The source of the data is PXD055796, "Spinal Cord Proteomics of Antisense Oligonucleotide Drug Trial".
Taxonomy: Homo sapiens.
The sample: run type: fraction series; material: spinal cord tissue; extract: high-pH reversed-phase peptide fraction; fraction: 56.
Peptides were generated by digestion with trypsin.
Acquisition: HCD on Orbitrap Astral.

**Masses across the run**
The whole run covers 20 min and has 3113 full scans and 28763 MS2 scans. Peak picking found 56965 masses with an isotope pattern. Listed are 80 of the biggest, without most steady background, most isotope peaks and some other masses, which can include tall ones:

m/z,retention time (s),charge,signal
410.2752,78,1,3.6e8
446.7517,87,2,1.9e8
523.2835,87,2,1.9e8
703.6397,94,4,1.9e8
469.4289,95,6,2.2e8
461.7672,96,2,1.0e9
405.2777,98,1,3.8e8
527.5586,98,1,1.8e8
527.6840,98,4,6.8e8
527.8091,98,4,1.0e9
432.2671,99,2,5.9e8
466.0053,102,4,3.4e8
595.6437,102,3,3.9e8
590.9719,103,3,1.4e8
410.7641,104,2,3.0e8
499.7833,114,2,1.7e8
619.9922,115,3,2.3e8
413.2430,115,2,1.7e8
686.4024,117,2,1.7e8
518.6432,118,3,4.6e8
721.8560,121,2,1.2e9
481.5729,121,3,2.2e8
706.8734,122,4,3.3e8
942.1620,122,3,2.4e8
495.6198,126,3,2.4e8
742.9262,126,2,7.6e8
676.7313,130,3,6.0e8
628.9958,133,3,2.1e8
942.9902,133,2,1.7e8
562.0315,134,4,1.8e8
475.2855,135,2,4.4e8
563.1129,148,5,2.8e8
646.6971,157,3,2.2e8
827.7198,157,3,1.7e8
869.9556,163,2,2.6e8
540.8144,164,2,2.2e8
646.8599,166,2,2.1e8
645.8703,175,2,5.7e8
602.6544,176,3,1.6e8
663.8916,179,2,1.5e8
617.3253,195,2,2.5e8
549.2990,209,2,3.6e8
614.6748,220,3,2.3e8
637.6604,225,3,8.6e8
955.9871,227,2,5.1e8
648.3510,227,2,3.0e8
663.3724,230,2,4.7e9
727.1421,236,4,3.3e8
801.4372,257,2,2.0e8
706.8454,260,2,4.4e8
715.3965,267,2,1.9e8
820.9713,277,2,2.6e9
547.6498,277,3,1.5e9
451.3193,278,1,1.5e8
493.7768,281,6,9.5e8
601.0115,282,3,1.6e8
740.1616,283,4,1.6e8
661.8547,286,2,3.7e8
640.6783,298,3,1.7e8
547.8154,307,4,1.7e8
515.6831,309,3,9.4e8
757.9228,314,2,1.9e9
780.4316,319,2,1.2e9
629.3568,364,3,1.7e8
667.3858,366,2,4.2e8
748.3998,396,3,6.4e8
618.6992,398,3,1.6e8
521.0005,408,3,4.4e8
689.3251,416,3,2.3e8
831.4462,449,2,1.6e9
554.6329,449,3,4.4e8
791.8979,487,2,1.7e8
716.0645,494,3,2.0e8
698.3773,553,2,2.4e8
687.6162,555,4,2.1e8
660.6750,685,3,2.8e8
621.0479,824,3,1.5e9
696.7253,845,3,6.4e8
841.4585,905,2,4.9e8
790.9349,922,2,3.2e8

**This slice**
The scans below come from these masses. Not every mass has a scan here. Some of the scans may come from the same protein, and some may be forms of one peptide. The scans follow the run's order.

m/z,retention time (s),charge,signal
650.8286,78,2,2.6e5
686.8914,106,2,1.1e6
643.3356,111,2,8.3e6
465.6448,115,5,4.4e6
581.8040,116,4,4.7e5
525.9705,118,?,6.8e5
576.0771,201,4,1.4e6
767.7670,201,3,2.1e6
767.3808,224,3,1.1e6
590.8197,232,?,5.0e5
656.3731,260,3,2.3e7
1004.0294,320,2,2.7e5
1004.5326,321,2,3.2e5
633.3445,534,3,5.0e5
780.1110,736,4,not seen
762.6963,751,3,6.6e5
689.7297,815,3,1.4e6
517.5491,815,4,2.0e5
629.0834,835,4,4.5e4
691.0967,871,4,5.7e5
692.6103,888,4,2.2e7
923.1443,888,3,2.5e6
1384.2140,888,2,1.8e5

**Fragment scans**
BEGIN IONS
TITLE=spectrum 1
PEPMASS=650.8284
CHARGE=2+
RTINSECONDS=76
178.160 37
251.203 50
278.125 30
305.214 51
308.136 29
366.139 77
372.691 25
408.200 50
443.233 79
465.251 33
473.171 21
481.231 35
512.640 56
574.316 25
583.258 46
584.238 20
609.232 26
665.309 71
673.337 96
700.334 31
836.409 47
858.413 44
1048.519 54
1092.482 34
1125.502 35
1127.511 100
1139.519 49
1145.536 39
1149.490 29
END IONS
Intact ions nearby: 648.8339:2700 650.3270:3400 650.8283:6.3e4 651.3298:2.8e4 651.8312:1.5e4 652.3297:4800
Candidate: (tmtpro)-C(cam)HAANPNGR
Posterior probability: 0.95
Assigned peaks: 305.21 whole tag; 372.69 b4++; 443.23 y4+; 673.34 b3+; 836.41 y8+; 858.41 b5+

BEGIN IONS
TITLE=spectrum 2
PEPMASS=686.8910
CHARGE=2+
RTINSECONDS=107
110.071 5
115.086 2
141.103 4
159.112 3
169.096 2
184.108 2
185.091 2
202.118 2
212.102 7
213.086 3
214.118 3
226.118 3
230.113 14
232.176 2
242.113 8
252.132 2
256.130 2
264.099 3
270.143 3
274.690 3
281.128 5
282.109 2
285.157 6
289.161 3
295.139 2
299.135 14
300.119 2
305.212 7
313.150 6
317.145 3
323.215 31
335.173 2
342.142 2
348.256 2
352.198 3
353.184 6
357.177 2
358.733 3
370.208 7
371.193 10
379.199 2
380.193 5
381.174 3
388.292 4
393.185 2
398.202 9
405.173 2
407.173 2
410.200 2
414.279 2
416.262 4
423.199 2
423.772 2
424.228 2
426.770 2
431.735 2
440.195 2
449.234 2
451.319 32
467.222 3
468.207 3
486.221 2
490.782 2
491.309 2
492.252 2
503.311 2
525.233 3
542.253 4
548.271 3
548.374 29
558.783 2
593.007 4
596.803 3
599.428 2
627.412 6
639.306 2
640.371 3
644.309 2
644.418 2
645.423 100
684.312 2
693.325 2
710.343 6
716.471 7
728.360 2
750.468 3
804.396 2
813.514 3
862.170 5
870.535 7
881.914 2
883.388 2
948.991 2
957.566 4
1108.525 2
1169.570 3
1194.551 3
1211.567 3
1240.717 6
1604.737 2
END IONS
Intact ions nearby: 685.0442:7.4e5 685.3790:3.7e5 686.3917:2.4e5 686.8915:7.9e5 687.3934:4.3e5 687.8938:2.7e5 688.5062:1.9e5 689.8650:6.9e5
Candidate: QTSVSGPAPPK(tmtpro)
Posterior probability: 0.99
Assigned peaks: 141.10 PA-CO internal; 169.10 PA internal; 202.12 a2+; 212.10 b2-H2O+; 213.09 b2-NH3+; 226.12 GPA internal; 230.11 b2+; 242.11 SGP internal; 299.14 b3-H2O+; 300.12 b3-NH3+; 305.21 whole tag; 313.15 SGPA internal; 317.15 b3+; 398.20 b4-H2O+; 451.32 y1+; 486.22 b5-NH3+; 542.25 b6-H2O+; 548.37 y2+; 627.41 y3-H2O+; 639.31 b7-H2O+; 645.42 y3+; 710.34 b8-H2O+; 728.36 b8+; 813.51 y5+; 870.54 y6+; 957.57 y7+

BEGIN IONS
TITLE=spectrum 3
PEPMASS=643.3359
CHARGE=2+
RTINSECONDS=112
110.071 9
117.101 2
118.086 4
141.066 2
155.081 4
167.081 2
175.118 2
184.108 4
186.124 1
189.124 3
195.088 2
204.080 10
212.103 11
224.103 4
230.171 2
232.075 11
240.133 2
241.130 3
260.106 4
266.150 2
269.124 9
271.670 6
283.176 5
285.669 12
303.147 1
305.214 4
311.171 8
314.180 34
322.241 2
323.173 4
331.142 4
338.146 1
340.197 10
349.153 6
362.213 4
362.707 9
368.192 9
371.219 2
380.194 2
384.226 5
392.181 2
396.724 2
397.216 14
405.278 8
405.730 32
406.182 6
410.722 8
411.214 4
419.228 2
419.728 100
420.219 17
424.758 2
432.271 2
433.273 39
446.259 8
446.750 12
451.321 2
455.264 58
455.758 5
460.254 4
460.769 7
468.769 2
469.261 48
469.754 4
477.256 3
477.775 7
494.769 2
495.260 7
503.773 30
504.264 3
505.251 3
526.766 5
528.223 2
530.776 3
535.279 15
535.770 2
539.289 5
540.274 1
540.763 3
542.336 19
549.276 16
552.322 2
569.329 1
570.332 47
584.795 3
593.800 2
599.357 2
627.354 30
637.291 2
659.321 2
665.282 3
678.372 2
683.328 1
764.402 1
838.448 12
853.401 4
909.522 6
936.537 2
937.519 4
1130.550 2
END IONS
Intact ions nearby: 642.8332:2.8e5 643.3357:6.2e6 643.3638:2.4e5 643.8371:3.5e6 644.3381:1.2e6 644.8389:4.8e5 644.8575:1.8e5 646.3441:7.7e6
Candidate: (tmtpro)-QHGPNVC(cam)AV
Posterior probability: 0.99
Assigned peaks: 110.07 immonium H; 118.09 y1+; 155.08 GP internal; 184.11 PN-CO internal; 189.12 y2+; 195.09 HG internal; 204.08 C(cam)A-CO internal; 212.10 PN internal; 232.08 C(cam)A internal; 260.11 VC(cam) internal; 269.12 GPN internal; 305.21 whole tag; 311.17 PNV internal; 331.14 y3-H2O+; 349.15 y3+; 362.71 b4++; 368.19 GPNV internal; 405.28 a1+; 406.18 HGPN internal; 410.72 b5-H2O++; 411.21 b5-NH3++; 419.73 b5++; 433.27 b1+; 460.25 b6-H2O++; 469.26 b6++; 540.27 b7-H2O++; 540.76 b7-NH3++; 542.34 a2+; 549.28 b7++; 552.32 b2-H2O+; 570.33 b2+; 584.80 b8++; 599.36 a3+; 627.35 b3+; 659.32 y6+; 838.45 b5+; 853.40 y8+; 909.52 a6+; 937.52 b6+

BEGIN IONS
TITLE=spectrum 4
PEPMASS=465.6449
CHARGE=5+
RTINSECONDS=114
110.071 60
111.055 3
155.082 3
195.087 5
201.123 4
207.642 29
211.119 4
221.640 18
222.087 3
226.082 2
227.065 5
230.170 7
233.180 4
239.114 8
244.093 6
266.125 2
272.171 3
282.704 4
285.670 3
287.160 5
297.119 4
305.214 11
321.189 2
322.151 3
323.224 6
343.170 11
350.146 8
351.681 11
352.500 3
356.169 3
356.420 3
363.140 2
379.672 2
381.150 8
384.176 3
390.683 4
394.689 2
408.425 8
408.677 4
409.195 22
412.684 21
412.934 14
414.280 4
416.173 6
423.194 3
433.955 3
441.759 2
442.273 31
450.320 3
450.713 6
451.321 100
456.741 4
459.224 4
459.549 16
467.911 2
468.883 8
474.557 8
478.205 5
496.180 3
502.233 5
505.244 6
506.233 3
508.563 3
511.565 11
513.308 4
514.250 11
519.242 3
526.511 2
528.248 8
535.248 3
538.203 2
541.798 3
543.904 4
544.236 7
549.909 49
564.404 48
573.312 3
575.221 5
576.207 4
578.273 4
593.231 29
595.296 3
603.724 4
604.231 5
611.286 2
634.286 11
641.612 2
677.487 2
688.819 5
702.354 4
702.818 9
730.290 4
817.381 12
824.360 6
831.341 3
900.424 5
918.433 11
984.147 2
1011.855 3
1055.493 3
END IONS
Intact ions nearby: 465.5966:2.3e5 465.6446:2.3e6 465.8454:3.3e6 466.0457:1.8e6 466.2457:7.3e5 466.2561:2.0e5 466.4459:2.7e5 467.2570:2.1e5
Candidate: (tmtpro)-HMEDTHPDHQDILK(tmtpro)
Posterior probability: 0.99
Assigned peaks: 110.07 immonium H; 211.12 TH-CO internal; 221.64 b1++; 239.11 TH internal; 244.09 QD internal; 266.13 HQ internal; 282.70 y2++; 287.16 b2++; 305.21 whole tag; 350.15 HPD internal; 351.68 b3++; 352.50 b6+++; 381.15 DHQ internal; 409.20 b4++; 414.28 a1+; 423.19 b8+++; 442.27 b1+; 450.71 b5-H2O++; 451.32 y1+; 468.88 b9+++; 478.21 PDHQ internal; 496.18 DHQD internal; 511.57 b10+++; 519.24 b6-H2O++; 528.25 b6++; 549.91 b11+++; 564.40 y2+; 573.31 b2+; 593.23 PDHQD internal; 634.29 b8++; 677.49 y3+; 702.35 b3+; 702.82 b9++; 817.38 b4+; 824.36 b11++; 900.42 b5-H2O+; 918.43 b5+; 1055.49 b6+

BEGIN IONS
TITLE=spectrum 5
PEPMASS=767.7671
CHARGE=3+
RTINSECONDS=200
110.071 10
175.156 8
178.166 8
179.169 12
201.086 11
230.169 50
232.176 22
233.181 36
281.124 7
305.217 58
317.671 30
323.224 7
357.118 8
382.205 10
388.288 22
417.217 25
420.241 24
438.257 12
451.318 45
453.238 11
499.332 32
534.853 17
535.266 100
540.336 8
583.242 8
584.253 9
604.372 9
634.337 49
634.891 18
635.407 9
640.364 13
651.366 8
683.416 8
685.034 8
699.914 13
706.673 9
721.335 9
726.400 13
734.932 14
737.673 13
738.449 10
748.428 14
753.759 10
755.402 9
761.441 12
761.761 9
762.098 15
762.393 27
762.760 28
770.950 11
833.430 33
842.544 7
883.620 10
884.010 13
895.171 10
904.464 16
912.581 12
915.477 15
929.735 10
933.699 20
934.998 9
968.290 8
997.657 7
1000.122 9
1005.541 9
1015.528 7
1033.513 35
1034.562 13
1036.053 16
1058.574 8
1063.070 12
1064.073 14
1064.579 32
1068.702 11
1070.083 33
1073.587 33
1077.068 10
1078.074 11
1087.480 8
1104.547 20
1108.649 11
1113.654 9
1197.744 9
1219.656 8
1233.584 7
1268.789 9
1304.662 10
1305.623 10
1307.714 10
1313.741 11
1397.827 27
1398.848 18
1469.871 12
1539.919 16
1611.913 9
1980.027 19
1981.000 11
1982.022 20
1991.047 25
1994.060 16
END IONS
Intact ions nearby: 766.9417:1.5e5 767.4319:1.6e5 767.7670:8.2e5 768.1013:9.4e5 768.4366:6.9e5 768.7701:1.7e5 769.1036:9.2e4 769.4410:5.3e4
Candidate: (tmtpro)-DDVQAAEAEANK(tmtpro)K(tmtpro)
Posterior probability: 0.99
Assigned peaks: 420.24 b1+; 451.32 y1+; 499.33 y3++; 534.85 y4++; 535.27 b2+; 634.34 b3+; 634.89 y6++; 734.93 y8++; 761.44 y9-H2O++; 761.76 p-H2O+++; 762.10 p-NH3+++; 762.39 b4+; 833.43 b5+; 883.62 y2+; 884.01 y11++; 904.46 b6+; 997.66 y3+; 1033.51 b7+; 1068.70 y4+; 1104.55 b8+; 1197.74 y5+; 1233.58 b9+; 1268.79 y6+; 1397.83 y7+; 1539.92 y9+

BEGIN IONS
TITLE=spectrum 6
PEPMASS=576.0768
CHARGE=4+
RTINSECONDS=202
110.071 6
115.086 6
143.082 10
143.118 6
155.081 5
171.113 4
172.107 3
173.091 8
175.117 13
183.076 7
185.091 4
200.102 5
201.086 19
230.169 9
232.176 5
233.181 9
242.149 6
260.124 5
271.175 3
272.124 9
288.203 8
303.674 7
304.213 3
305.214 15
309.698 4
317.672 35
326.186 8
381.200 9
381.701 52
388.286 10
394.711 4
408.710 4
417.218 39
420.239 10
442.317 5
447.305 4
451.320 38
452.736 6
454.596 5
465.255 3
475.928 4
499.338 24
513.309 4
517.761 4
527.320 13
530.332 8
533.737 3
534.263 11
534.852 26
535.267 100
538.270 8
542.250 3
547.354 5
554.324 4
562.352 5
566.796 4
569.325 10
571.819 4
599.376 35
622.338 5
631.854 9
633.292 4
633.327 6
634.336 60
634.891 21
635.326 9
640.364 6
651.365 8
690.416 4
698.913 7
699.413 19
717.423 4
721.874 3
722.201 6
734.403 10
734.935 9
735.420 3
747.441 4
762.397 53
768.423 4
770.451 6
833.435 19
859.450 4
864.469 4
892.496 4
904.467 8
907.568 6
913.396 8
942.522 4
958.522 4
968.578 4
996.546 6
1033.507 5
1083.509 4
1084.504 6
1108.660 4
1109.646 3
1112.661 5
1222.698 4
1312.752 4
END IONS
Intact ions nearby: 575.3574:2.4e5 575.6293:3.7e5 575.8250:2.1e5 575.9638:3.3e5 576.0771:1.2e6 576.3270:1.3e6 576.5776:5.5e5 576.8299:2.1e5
Same neutral mass as scan 5, at another charge and at about the same time. Recurring here: that scan's b5+, b6+, b7+, y1+, y3++, y4++, y6++ and y8++.
Candidate: (tmtpro)-DDVQAAEAEANK(tmtpro)K(tmtpro)
Posterior probability: 0.99
Assigned peaks: 115.09 AA-CO internal; 143.08 AA internal; 172.11 QA-CO internal; 173.09 AE-CO internal; 183.08 AE-H2O internal; 200.10 QA internal; 201.09 AE internal; 272.12 AAE internal; 305.21 whole tag; 420.24 b1+; 442.32 y2++; 451.32 y1+; 499.34 y3++; 534.85 y4++; 535.27 b2+; 547.35 NK(tmtpro) internal; 571.82 p-NH3++++; 599.38 y5++; 634.34 b3+; 634.89 y6++; 690.42 y7-H2O++; 699.41 y7++; 734.40 a4+; 734.94 y8++; 762.40 b4+; 770.45 y9++; 833.44 b5+; 904.47 b6+; 1033.51 b7+

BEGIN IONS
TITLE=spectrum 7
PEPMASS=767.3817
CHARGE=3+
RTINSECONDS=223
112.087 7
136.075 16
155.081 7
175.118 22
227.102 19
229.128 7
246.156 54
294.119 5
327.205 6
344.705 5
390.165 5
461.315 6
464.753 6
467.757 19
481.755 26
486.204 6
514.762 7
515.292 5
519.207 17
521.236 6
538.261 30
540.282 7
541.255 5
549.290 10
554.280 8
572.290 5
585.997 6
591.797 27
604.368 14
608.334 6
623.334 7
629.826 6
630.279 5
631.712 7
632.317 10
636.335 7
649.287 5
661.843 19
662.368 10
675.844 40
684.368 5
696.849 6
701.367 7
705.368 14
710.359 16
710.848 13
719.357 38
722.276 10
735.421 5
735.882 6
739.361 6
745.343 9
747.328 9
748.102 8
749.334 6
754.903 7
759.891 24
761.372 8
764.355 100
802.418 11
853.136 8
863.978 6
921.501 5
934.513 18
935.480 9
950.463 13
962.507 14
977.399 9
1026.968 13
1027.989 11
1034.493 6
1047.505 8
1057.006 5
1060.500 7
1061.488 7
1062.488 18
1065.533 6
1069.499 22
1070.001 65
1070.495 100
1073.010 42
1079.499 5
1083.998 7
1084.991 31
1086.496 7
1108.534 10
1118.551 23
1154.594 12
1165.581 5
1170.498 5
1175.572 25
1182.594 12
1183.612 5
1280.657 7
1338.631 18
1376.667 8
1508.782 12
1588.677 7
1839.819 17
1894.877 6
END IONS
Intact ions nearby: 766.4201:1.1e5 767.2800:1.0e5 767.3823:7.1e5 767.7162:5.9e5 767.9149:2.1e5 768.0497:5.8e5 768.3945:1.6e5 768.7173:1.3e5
Candidate: (tmtpro)-RPMSGEYGPASVPEYEAR
Posterior probability: 0.99
Assigned peaks: 112.09 immonium R-NH3; 136.08 immonium Y; 155.08 GP internal; 175.12 y1+; 227.10 PE internal; 229.13 y2-NH3+; 246.16 y2+; 390.17 PEY internal; 461.32 b1+; 481.76 b6++; 519.21 PEYE internal; 521.24 y4-NH3+; 538.26 y4+; 554.28 b7-H2O++; 591.80 b8++; 649.29 y5-H2O+; 675.84 b10++; 710.36 b11-H2O++; 710.85 b11-NH3++; 719.36 b11++; 747.33 y6-NH3+; 759.89 b12-H2O++; 761.37 p-H2O+++; 764.36 y6+; 934.51 a6+; 950.46 y8+; 962.51 b6+; 1027.99 b16++; 1108.53 b7-NH3+; 1118.55 y10+; 1154.59 a8+; 1175.57 y11+; 1182.59 b8+; 1338.63 y12+; 1839.82 y17+

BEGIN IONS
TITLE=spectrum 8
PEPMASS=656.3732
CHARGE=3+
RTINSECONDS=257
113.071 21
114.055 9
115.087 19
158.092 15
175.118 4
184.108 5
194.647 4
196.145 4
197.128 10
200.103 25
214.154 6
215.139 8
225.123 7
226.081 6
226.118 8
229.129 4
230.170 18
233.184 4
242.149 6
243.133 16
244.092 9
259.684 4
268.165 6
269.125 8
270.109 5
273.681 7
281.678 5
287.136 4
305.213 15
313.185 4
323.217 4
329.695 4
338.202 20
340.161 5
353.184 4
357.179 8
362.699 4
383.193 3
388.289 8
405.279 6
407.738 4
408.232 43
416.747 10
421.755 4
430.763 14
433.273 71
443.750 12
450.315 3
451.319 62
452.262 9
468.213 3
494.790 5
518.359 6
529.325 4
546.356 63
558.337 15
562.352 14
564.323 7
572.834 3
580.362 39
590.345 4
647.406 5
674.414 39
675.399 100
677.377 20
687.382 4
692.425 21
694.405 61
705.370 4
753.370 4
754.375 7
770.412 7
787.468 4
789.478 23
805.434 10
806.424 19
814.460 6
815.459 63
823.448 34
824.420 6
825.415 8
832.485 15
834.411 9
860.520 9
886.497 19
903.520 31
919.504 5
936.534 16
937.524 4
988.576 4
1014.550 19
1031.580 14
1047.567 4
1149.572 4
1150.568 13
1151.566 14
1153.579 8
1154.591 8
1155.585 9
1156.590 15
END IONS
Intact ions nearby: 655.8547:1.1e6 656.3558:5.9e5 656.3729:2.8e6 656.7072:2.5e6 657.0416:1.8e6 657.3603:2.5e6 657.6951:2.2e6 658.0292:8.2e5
Candidate: (tmtpro)-QLER(cit)AQLENEK(tmtpro)
Posterior probability: 0.90
Assigned peaks: 200.10 AQ internal; 214.15 QL-CO internal; 215.14 LE-CO internal; 225.12 LE-H2O internal; 226.08 EN-H2O internal; 229.13 R(cit)A internal; 242.15 QL internal; 243.13 LE internal; 244.09 EN internal; 269.13 ER(cit)-H2O internal; 281.68 y2-H2O++; 287.14 ER(cit) internal; 305.21 whole tag; 313.19 AQL internal; 357.18 LEN internal; 405.28 a1+; 407.74 b4-H2O++; 408.23 b4-NH3++; 416.75 b4++; 433.27 b1+; 443.75 b5-NH3++; 451.32 y1+; 452.26 b5++; 518.36 a2+; 529.33 b2-NH3+; 546.36 b2+; 562.35 y2-H2O+; 564.32 b7-NH3++; 572.83 b7++; 580.36 y2+; 647.41 a3+; 675.40 b3+; 677.38 y3-NH3+; 694.41 y3+; 805.43 y4-H2O+; 806.42 y4-NH3+; 815.46 b4-NH3+; 823.45 y4+; 832.49 b4+; 886.50 b5-NH3+; 903.52 b5+; 919.50 y5-NH3+; 936.53 y5+; 1014.55 b6-NH3+; 1031.58 b6+; 1047.57 y6-NH3+

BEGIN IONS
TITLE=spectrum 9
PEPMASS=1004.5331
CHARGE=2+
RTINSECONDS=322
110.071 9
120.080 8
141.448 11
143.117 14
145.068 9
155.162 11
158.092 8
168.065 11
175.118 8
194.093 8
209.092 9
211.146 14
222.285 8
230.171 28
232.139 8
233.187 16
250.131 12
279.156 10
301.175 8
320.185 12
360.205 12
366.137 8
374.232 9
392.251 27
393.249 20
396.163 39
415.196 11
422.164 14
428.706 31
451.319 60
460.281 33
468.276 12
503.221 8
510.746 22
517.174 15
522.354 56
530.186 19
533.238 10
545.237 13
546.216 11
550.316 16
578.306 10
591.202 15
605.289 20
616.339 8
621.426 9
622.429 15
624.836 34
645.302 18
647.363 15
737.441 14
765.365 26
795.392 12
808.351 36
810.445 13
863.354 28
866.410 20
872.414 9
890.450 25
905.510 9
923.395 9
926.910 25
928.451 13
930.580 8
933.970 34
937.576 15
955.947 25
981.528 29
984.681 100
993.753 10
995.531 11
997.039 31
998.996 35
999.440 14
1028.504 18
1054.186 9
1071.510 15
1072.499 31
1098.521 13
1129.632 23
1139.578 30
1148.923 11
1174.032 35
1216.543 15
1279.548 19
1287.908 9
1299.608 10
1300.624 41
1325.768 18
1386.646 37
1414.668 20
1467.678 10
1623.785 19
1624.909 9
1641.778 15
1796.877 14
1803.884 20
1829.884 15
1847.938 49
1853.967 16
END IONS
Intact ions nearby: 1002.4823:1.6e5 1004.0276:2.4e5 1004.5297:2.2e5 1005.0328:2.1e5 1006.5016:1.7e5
Candidate: (tmtpro)-SGEESYNLDSVAK(tmtpro) with an M+1 precursor
Posterior probability: 0.99
Assigned peaks: 392.25 b1+; 451.32 y1+; 460.28 y6-NH3++; 522.35 y2+; 550.32 a3+; 578.31 b3+; 621.43 y3+; 622.43 y3+ isotope; 995.53 p-NH3++; 1071.51 b7+; 1299.61 b9+; 1386.65 b10+; 1467.68 b11-H2O+

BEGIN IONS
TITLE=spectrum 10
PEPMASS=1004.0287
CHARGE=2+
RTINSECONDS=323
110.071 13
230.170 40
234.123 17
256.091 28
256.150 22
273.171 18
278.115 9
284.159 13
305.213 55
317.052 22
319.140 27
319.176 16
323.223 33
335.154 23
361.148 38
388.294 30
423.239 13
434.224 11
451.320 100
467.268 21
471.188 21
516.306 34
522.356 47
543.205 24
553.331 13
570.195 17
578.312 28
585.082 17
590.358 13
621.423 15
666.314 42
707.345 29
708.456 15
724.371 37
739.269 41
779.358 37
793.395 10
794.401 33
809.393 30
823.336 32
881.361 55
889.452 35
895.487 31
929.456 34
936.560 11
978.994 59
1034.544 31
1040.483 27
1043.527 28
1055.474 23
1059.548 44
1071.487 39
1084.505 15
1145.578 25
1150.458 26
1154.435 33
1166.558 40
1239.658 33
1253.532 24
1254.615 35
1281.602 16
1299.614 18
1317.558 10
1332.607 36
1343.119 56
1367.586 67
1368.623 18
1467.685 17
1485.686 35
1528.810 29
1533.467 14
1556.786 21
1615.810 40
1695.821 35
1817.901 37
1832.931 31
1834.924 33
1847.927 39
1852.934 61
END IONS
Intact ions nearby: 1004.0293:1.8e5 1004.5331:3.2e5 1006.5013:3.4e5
Candidate: (tmtpro)-SGEESYNLDSVAK(tmtpro)
Posterior probability: 0.99
Assigned peaks: 305.21 whole tag; 451.32 y1+; 522.36 y2+; 578.31 b3+; 621.42 y3+; 707.35 b4+; 708.46 y4+; 936.56 y6+; 1071.49 b7+; 1166.56 b8-H2O+; 1281.60 b9-H2O+; 1299.61 b9+; 1368.62 b10-H2O+; 1467.69 b11-H2O+; 1485.69 b11+; 1615.81 y12+

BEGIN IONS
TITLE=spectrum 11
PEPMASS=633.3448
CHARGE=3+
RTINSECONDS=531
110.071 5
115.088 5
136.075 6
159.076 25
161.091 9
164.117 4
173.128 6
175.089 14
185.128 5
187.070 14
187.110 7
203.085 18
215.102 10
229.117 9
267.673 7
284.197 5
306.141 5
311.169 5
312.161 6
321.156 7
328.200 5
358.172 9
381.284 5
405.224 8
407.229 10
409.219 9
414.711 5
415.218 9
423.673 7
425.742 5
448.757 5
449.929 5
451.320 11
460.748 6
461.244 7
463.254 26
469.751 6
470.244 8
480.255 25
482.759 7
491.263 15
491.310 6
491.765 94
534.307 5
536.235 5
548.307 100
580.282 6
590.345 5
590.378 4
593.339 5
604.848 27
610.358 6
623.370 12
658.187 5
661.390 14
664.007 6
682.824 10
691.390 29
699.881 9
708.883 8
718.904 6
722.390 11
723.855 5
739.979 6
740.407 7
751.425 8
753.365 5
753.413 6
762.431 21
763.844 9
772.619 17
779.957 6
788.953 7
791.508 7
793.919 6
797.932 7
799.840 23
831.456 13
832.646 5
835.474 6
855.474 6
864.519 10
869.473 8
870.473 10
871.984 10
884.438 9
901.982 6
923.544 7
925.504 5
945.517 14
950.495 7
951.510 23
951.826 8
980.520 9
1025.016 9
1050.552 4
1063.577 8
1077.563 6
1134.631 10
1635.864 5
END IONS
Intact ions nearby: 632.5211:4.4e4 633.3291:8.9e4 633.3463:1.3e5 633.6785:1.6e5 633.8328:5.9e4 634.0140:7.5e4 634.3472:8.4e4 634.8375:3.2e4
Candidate: (tmtpro)-EVGTPHGIILDSVDAA
Posterior probability: 0.99
Assigned peaks: 110.07 immonium H; 161.09 y2+; 284.20 GII internal; 405.22 PHGI internal; 415.22 LDSV internal; 463.25 b6++; 482.76 b7-H2O++; 491.77 b7++; 548.31 b8++; 590.35 b3+; 604.85 b9++; 661.39 b10++; 691.39 b4+; 718.90 b11++; 753.41 b12-H2O++; 869.47 b14++; 925.50 b6+

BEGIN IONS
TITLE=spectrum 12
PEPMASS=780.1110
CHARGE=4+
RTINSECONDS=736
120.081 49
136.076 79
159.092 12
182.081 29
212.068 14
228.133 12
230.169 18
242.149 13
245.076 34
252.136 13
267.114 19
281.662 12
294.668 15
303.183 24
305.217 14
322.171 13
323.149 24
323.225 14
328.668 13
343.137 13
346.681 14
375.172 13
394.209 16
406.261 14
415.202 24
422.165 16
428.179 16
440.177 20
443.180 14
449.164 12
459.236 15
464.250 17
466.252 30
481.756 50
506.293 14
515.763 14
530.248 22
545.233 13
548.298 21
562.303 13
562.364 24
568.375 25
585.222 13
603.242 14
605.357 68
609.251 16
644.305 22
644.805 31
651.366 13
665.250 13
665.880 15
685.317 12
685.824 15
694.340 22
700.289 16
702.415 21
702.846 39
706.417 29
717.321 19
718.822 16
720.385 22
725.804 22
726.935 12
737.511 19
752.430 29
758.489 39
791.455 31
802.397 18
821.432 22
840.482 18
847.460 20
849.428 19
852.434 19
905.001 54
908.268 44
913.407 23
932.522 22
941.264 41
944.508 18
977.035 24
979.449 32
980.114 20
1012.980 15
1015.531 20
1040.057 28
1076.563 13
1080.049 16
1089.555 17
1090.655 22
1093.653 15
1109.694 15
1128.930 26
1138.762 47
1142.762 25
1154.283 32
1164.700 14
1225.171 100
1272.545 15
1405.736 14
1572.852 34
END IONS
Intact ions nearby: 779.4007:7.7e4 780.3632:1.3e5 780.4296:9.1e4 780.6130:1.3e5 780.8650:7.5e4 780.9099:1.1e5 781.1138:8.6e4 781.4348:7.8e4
Candidate: (tmtpro)-NSVDELNNNVEAVSQTSSSSFQYMY
Posterior probability: 0.70
Assigned peaks: 120.08 immonium F; 136.08 immonium Y; 182.08 y1+; 305.22 whole tag; 506.29 b2+; 605.36 b3+; 720.39 b4+; 821.43 a5+; 849.43 b5+; 944.51 b6-H2O+; 1076.56 b7+

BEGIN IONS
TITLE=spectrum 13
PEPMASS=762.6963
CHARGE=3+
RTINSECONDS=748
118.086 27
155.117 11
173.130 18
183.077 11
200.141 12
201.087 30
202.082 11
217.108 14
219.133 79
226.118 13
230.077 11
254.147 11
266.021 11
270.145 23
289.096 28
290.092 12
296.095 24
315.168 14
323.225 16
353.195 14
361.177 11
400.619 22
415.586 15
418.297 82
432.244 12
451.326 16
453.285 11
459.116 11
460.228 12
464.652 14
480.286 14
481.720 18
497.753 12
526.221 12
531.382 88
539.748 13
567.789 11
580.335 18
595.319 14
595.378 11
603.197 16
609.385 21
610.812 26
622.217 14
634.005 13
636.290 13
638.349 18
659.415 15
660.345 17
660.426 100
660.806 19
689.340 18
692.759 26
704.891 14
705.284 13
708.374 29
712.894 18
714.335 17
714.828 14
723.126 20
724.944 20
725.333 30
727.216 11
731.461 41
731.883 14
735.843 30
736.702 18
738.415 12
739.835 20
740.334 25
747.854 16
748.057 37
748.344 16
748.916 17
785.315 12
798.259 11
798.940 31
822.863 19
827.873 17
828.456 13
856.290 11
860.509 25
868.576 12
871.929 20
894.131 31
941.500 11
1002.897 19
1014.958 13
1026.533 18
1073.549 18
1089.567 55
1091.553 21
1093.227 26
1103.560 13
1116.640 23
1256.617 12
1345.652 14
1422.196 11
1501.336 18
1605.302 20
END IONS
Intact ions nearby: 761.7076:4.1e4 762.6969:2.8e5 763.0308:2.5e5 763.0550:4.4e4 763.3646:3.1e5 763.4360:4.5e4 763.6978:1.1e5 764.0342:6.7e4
Candidate: (tmtpro)-LIEAEDNMNC(cam)QMSNITV
Posterior probability: 0.99
Assigned peaks: 118.09 y1+; 219.13 y2+; 315.17 SNI internal; 418.30 b1+; 531.38 b2+; 660.43 b3+; 731.46 b4+; 860.51 b5+; 1089.57 b7+

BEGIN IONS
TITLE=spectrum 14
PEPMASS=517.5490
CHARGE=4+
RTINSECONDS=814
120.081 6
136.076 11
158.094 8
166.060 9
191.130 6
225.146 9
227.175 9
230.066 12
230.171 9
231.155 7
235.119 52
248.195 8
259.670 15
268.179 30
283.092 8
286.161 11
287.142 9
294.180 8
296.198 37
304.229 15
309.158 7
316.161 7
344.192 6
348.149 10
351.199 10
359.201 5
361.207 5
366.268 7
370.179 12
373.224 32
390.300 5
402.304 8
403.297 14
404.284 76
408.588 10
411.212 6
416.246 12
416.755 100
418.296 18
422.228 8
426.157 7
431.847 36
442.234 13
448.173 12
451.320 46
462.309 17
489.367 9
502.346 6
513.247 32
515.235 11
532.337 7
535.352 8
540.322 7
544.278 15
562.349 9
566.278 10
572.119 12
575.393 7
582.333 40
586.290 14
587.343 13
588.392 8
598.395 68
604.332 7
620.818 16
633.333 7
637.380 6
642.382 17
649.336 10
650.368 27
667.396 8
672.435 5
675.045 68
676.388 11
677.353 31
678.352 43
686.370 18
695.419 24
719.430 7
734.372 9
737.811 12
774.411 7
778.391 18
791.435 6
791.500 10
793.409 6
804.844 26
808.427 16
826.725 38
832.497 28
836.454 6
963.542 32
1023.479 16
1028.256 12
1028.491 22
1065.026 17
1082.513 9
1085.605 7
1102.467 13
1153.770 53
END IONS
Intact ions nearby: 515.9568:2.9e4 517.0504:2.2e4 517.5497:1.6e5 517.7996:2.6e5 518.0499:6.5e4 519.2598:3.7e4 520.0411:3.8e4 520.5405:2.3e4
Candidate: (tmtpro)-VGGC(cam)LLSLMPHFK(tmtpro)
Posterior probability: 0.99
Assigned peaks: 120.08 immonium F; 404.28 b1+; 416.76 y4++; 451.32 y1+; 582.33 y7++; 598.40 y2+; 678.35 b4+; 695.42 y9++; 791.44 b5+; 832.50 y4+; 963.54 y5+

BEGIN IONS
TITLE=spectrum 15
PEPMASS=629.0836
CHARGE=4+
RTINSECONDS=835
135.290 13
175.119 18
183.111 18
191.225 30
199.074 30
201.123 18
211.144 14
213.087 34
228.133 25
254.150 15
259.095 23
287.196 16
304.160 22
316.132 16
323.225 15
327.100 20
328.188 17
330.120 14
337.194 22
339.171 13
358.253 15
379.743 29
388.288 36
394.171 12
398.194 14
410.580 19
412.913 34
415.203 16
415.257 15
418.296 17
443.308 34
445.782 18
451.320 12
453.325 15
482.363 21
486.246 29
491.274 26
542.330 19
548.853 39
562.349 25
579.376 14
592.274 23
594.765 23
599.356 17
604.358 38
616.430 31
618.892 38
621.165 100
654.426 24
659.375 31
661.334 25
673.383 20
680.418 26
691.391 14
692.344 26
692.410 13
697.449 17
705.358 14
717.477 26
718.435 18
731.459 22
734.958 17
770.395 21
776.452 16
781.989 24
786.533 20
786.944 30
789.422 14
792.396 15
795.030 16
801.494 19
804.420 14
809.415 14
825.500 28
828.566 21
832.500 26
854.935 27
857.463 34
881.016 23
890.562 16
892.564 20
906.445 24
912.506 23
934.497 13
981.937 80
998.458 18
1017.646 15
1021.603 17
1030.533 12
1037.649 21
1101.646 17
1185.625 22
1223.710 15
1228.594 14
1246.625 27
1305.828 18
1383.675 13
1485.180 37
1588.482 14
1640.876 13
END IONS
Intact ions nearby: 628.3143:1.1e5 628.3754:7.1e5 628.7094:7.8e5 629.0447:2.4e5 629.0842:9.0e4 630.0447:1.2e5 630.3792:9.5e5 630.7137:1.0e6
Candidate: (tmtpro)-ADLSIPDLHEIVTEELEER with an M+1 precursor
Posterior probability: 0.60
Assigned peaks: 175.12 y1+; 304.16 y2+; 394.17 y6-NH3++; 491.27 b2+; 604.36 b3+; 673.38 b4-H2O+; 691.39 b4+; 692.34 y11++; 854.94 y14++; 1228.59 y10-H2O+; 1246.63 y10+; 1383.68 y11+

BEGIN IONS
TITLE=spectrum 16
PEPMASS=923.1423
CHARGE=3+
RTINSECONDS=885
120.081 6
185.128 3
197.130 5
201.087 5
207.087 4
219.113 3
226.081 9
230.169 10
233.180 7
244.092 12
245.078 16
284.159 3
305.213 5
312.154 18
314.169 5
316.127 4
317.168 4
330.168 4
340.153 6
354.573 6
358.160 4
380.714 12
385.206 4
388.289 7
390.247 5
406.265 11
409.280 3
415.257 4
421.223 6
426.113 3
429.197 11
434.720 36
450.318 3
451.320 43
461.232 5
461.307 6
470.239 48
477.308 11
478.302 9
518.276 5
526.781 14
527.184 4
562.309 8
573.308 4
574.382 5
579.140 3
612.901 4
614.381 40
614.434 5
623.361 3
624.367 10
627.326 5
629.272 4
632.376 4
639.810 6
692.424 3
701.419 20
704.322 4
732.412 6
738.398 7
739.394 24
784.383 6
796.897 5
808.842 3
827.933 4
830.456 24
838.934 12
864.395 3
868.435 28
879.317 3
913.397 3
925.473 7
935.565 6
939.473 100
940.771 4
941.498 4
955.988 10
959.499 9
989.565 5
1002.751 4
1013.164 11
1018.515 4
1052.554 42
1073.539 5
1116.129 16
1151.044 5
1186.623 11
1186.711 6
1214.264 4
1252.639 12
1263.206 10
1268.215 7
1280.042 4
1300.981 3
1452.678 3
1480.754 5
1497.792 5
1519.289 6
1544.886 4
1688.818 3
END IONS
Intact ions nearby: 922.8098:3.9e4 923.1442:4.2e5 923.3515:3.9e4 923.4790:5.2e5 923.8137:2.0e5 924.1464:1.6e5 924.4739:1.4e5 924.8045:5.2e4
Candidate: (tmtpro)-TAFDEAIAELDTLNEESYK(tmtpro)
Posterior probability: 0.99
Assigned peaks: 120.08 immonium F; 185.13 AI internal; 201.09 EA internal; 219.11 AF internal; 226.08 NE-H2O internal; 244.09 NE internal; 245.08 DE internal; 305.21 whole tag; 312.15 LDT-H2O internal; 314.17 EAI internal; 330.17 LDT internal; 358.16 ELD internal; 385.21 EAIA internal; 406.27 b1+; 429.20 DEAI internal; 451.32 y1+; 614.38 y2+; 624.37 b3+; 701.42 y3+; 739.39 b4+; 830.46 y4+; 868.44 b5+; 939.47 b6+; 941.50 y5-H2O+; 959.50 y5+; 1052.55 b7+; 1073.54 y6+; 1186.62 y7+; 1252.64 b9+; 1480.75 b11+; 1497.79 y10-H2O+

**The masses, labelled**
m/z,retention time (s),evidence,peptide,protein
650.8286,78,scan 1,(tmtpro)-C(cam)HAANPNGR,FGB
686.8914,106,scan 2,QTSVSGPAPPK(tmtpro),SYN1
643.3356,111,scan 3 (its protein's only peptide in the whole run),(tmtpro)-QHGPNVC(cam)AV,TGFBI (rests on one peptide)
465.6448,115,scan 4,(tmtpro)-HMEDTHPDHQDILK(tmtpro),ARHGEF6
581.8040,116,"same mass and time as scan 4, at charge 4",(tmtpro)-HMEDTHPDHQDILK(tmtpro),ARHGEF6
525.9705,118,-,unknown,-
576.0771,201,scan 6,(tmtpro)-DDVQAAEAEANK(tmtpro)K(tmtpro),GAP43
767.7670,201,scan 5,(tmtpro)-DDVQAAEAEANK(tmtpro)K(tmtpro),GAP43
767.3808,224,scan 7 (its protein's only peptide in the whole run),(tmtpro)-RPMSGEYGPASVPEYEAR,FAM169A (rests on one peptide)
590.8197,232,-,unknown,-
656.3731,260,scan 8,(tmtpro)-QLER(cit)AQLENEK(tmtpro),RDX
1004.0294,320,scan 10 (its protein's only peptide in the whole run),(tmtpro)-SGEESYNLDSVAK(tmtpro),ACY3 (rests on one peptide)
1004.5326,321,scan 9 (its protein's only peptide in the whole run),(tmtpro)-SGEESYNLDSVAK(tmtpro) with an M+1 precursor,ACY3 (rests on one peptide)
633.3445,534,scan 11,(tmtpro)-EVGTPHGIILDSVDAA,HPX
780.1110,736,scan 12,(tmtpro)-NSVDELNNNVEAVSQTSSSSFQYMY (uncertain),"FGB, if the peptide is right"
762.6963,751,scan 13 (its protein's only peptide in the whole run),(tmtpro)-LIEAEDNMNC(cam)QMSNITV,SNRPD3 (rests on one peptide)
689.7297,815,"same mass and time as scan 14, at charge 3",(tmtpro)-VGGC(cam)LLSLMPHFK(tmtpro),ARHGEF6
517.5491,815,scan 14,(tmtpro)-VGGC(cam)LLSLMPHFK(tmtpro),ARHGEF6
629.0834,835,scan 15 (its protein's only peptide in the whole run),(tmtpro)-ADLSIPDLHEIVTEELEER with an M+1 precursor (uncertain),"RALGAPB, if the peptide is right (rests on one peptide)"
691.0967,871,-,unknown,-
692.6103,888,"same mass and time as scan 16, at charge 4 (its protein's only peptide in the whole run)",(tmtpro)-TAFDEAIAELDTLNEESYK(tmtpro),YWHAB (rests on one peptide)
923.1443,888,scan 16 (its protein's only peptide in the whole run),(tmtpro)-TAFDEAIAELDTLNEESYK(tmtpro),YWHAB (rests on one peptide)
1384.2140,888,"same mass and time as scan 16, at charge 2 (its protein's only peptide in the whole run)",(tmtpro)-TAFDEAIAELDTLNEESYK(tmtpro),YWHAB (rests on one peptide)

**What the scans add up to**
- Scans 4 and 14: 2 peptides of Rho guanine nucleotide exchange factor 6 (ARHGEF6, Q15052). These scans cover residues 316-328 and 393-406 of its 776 residues.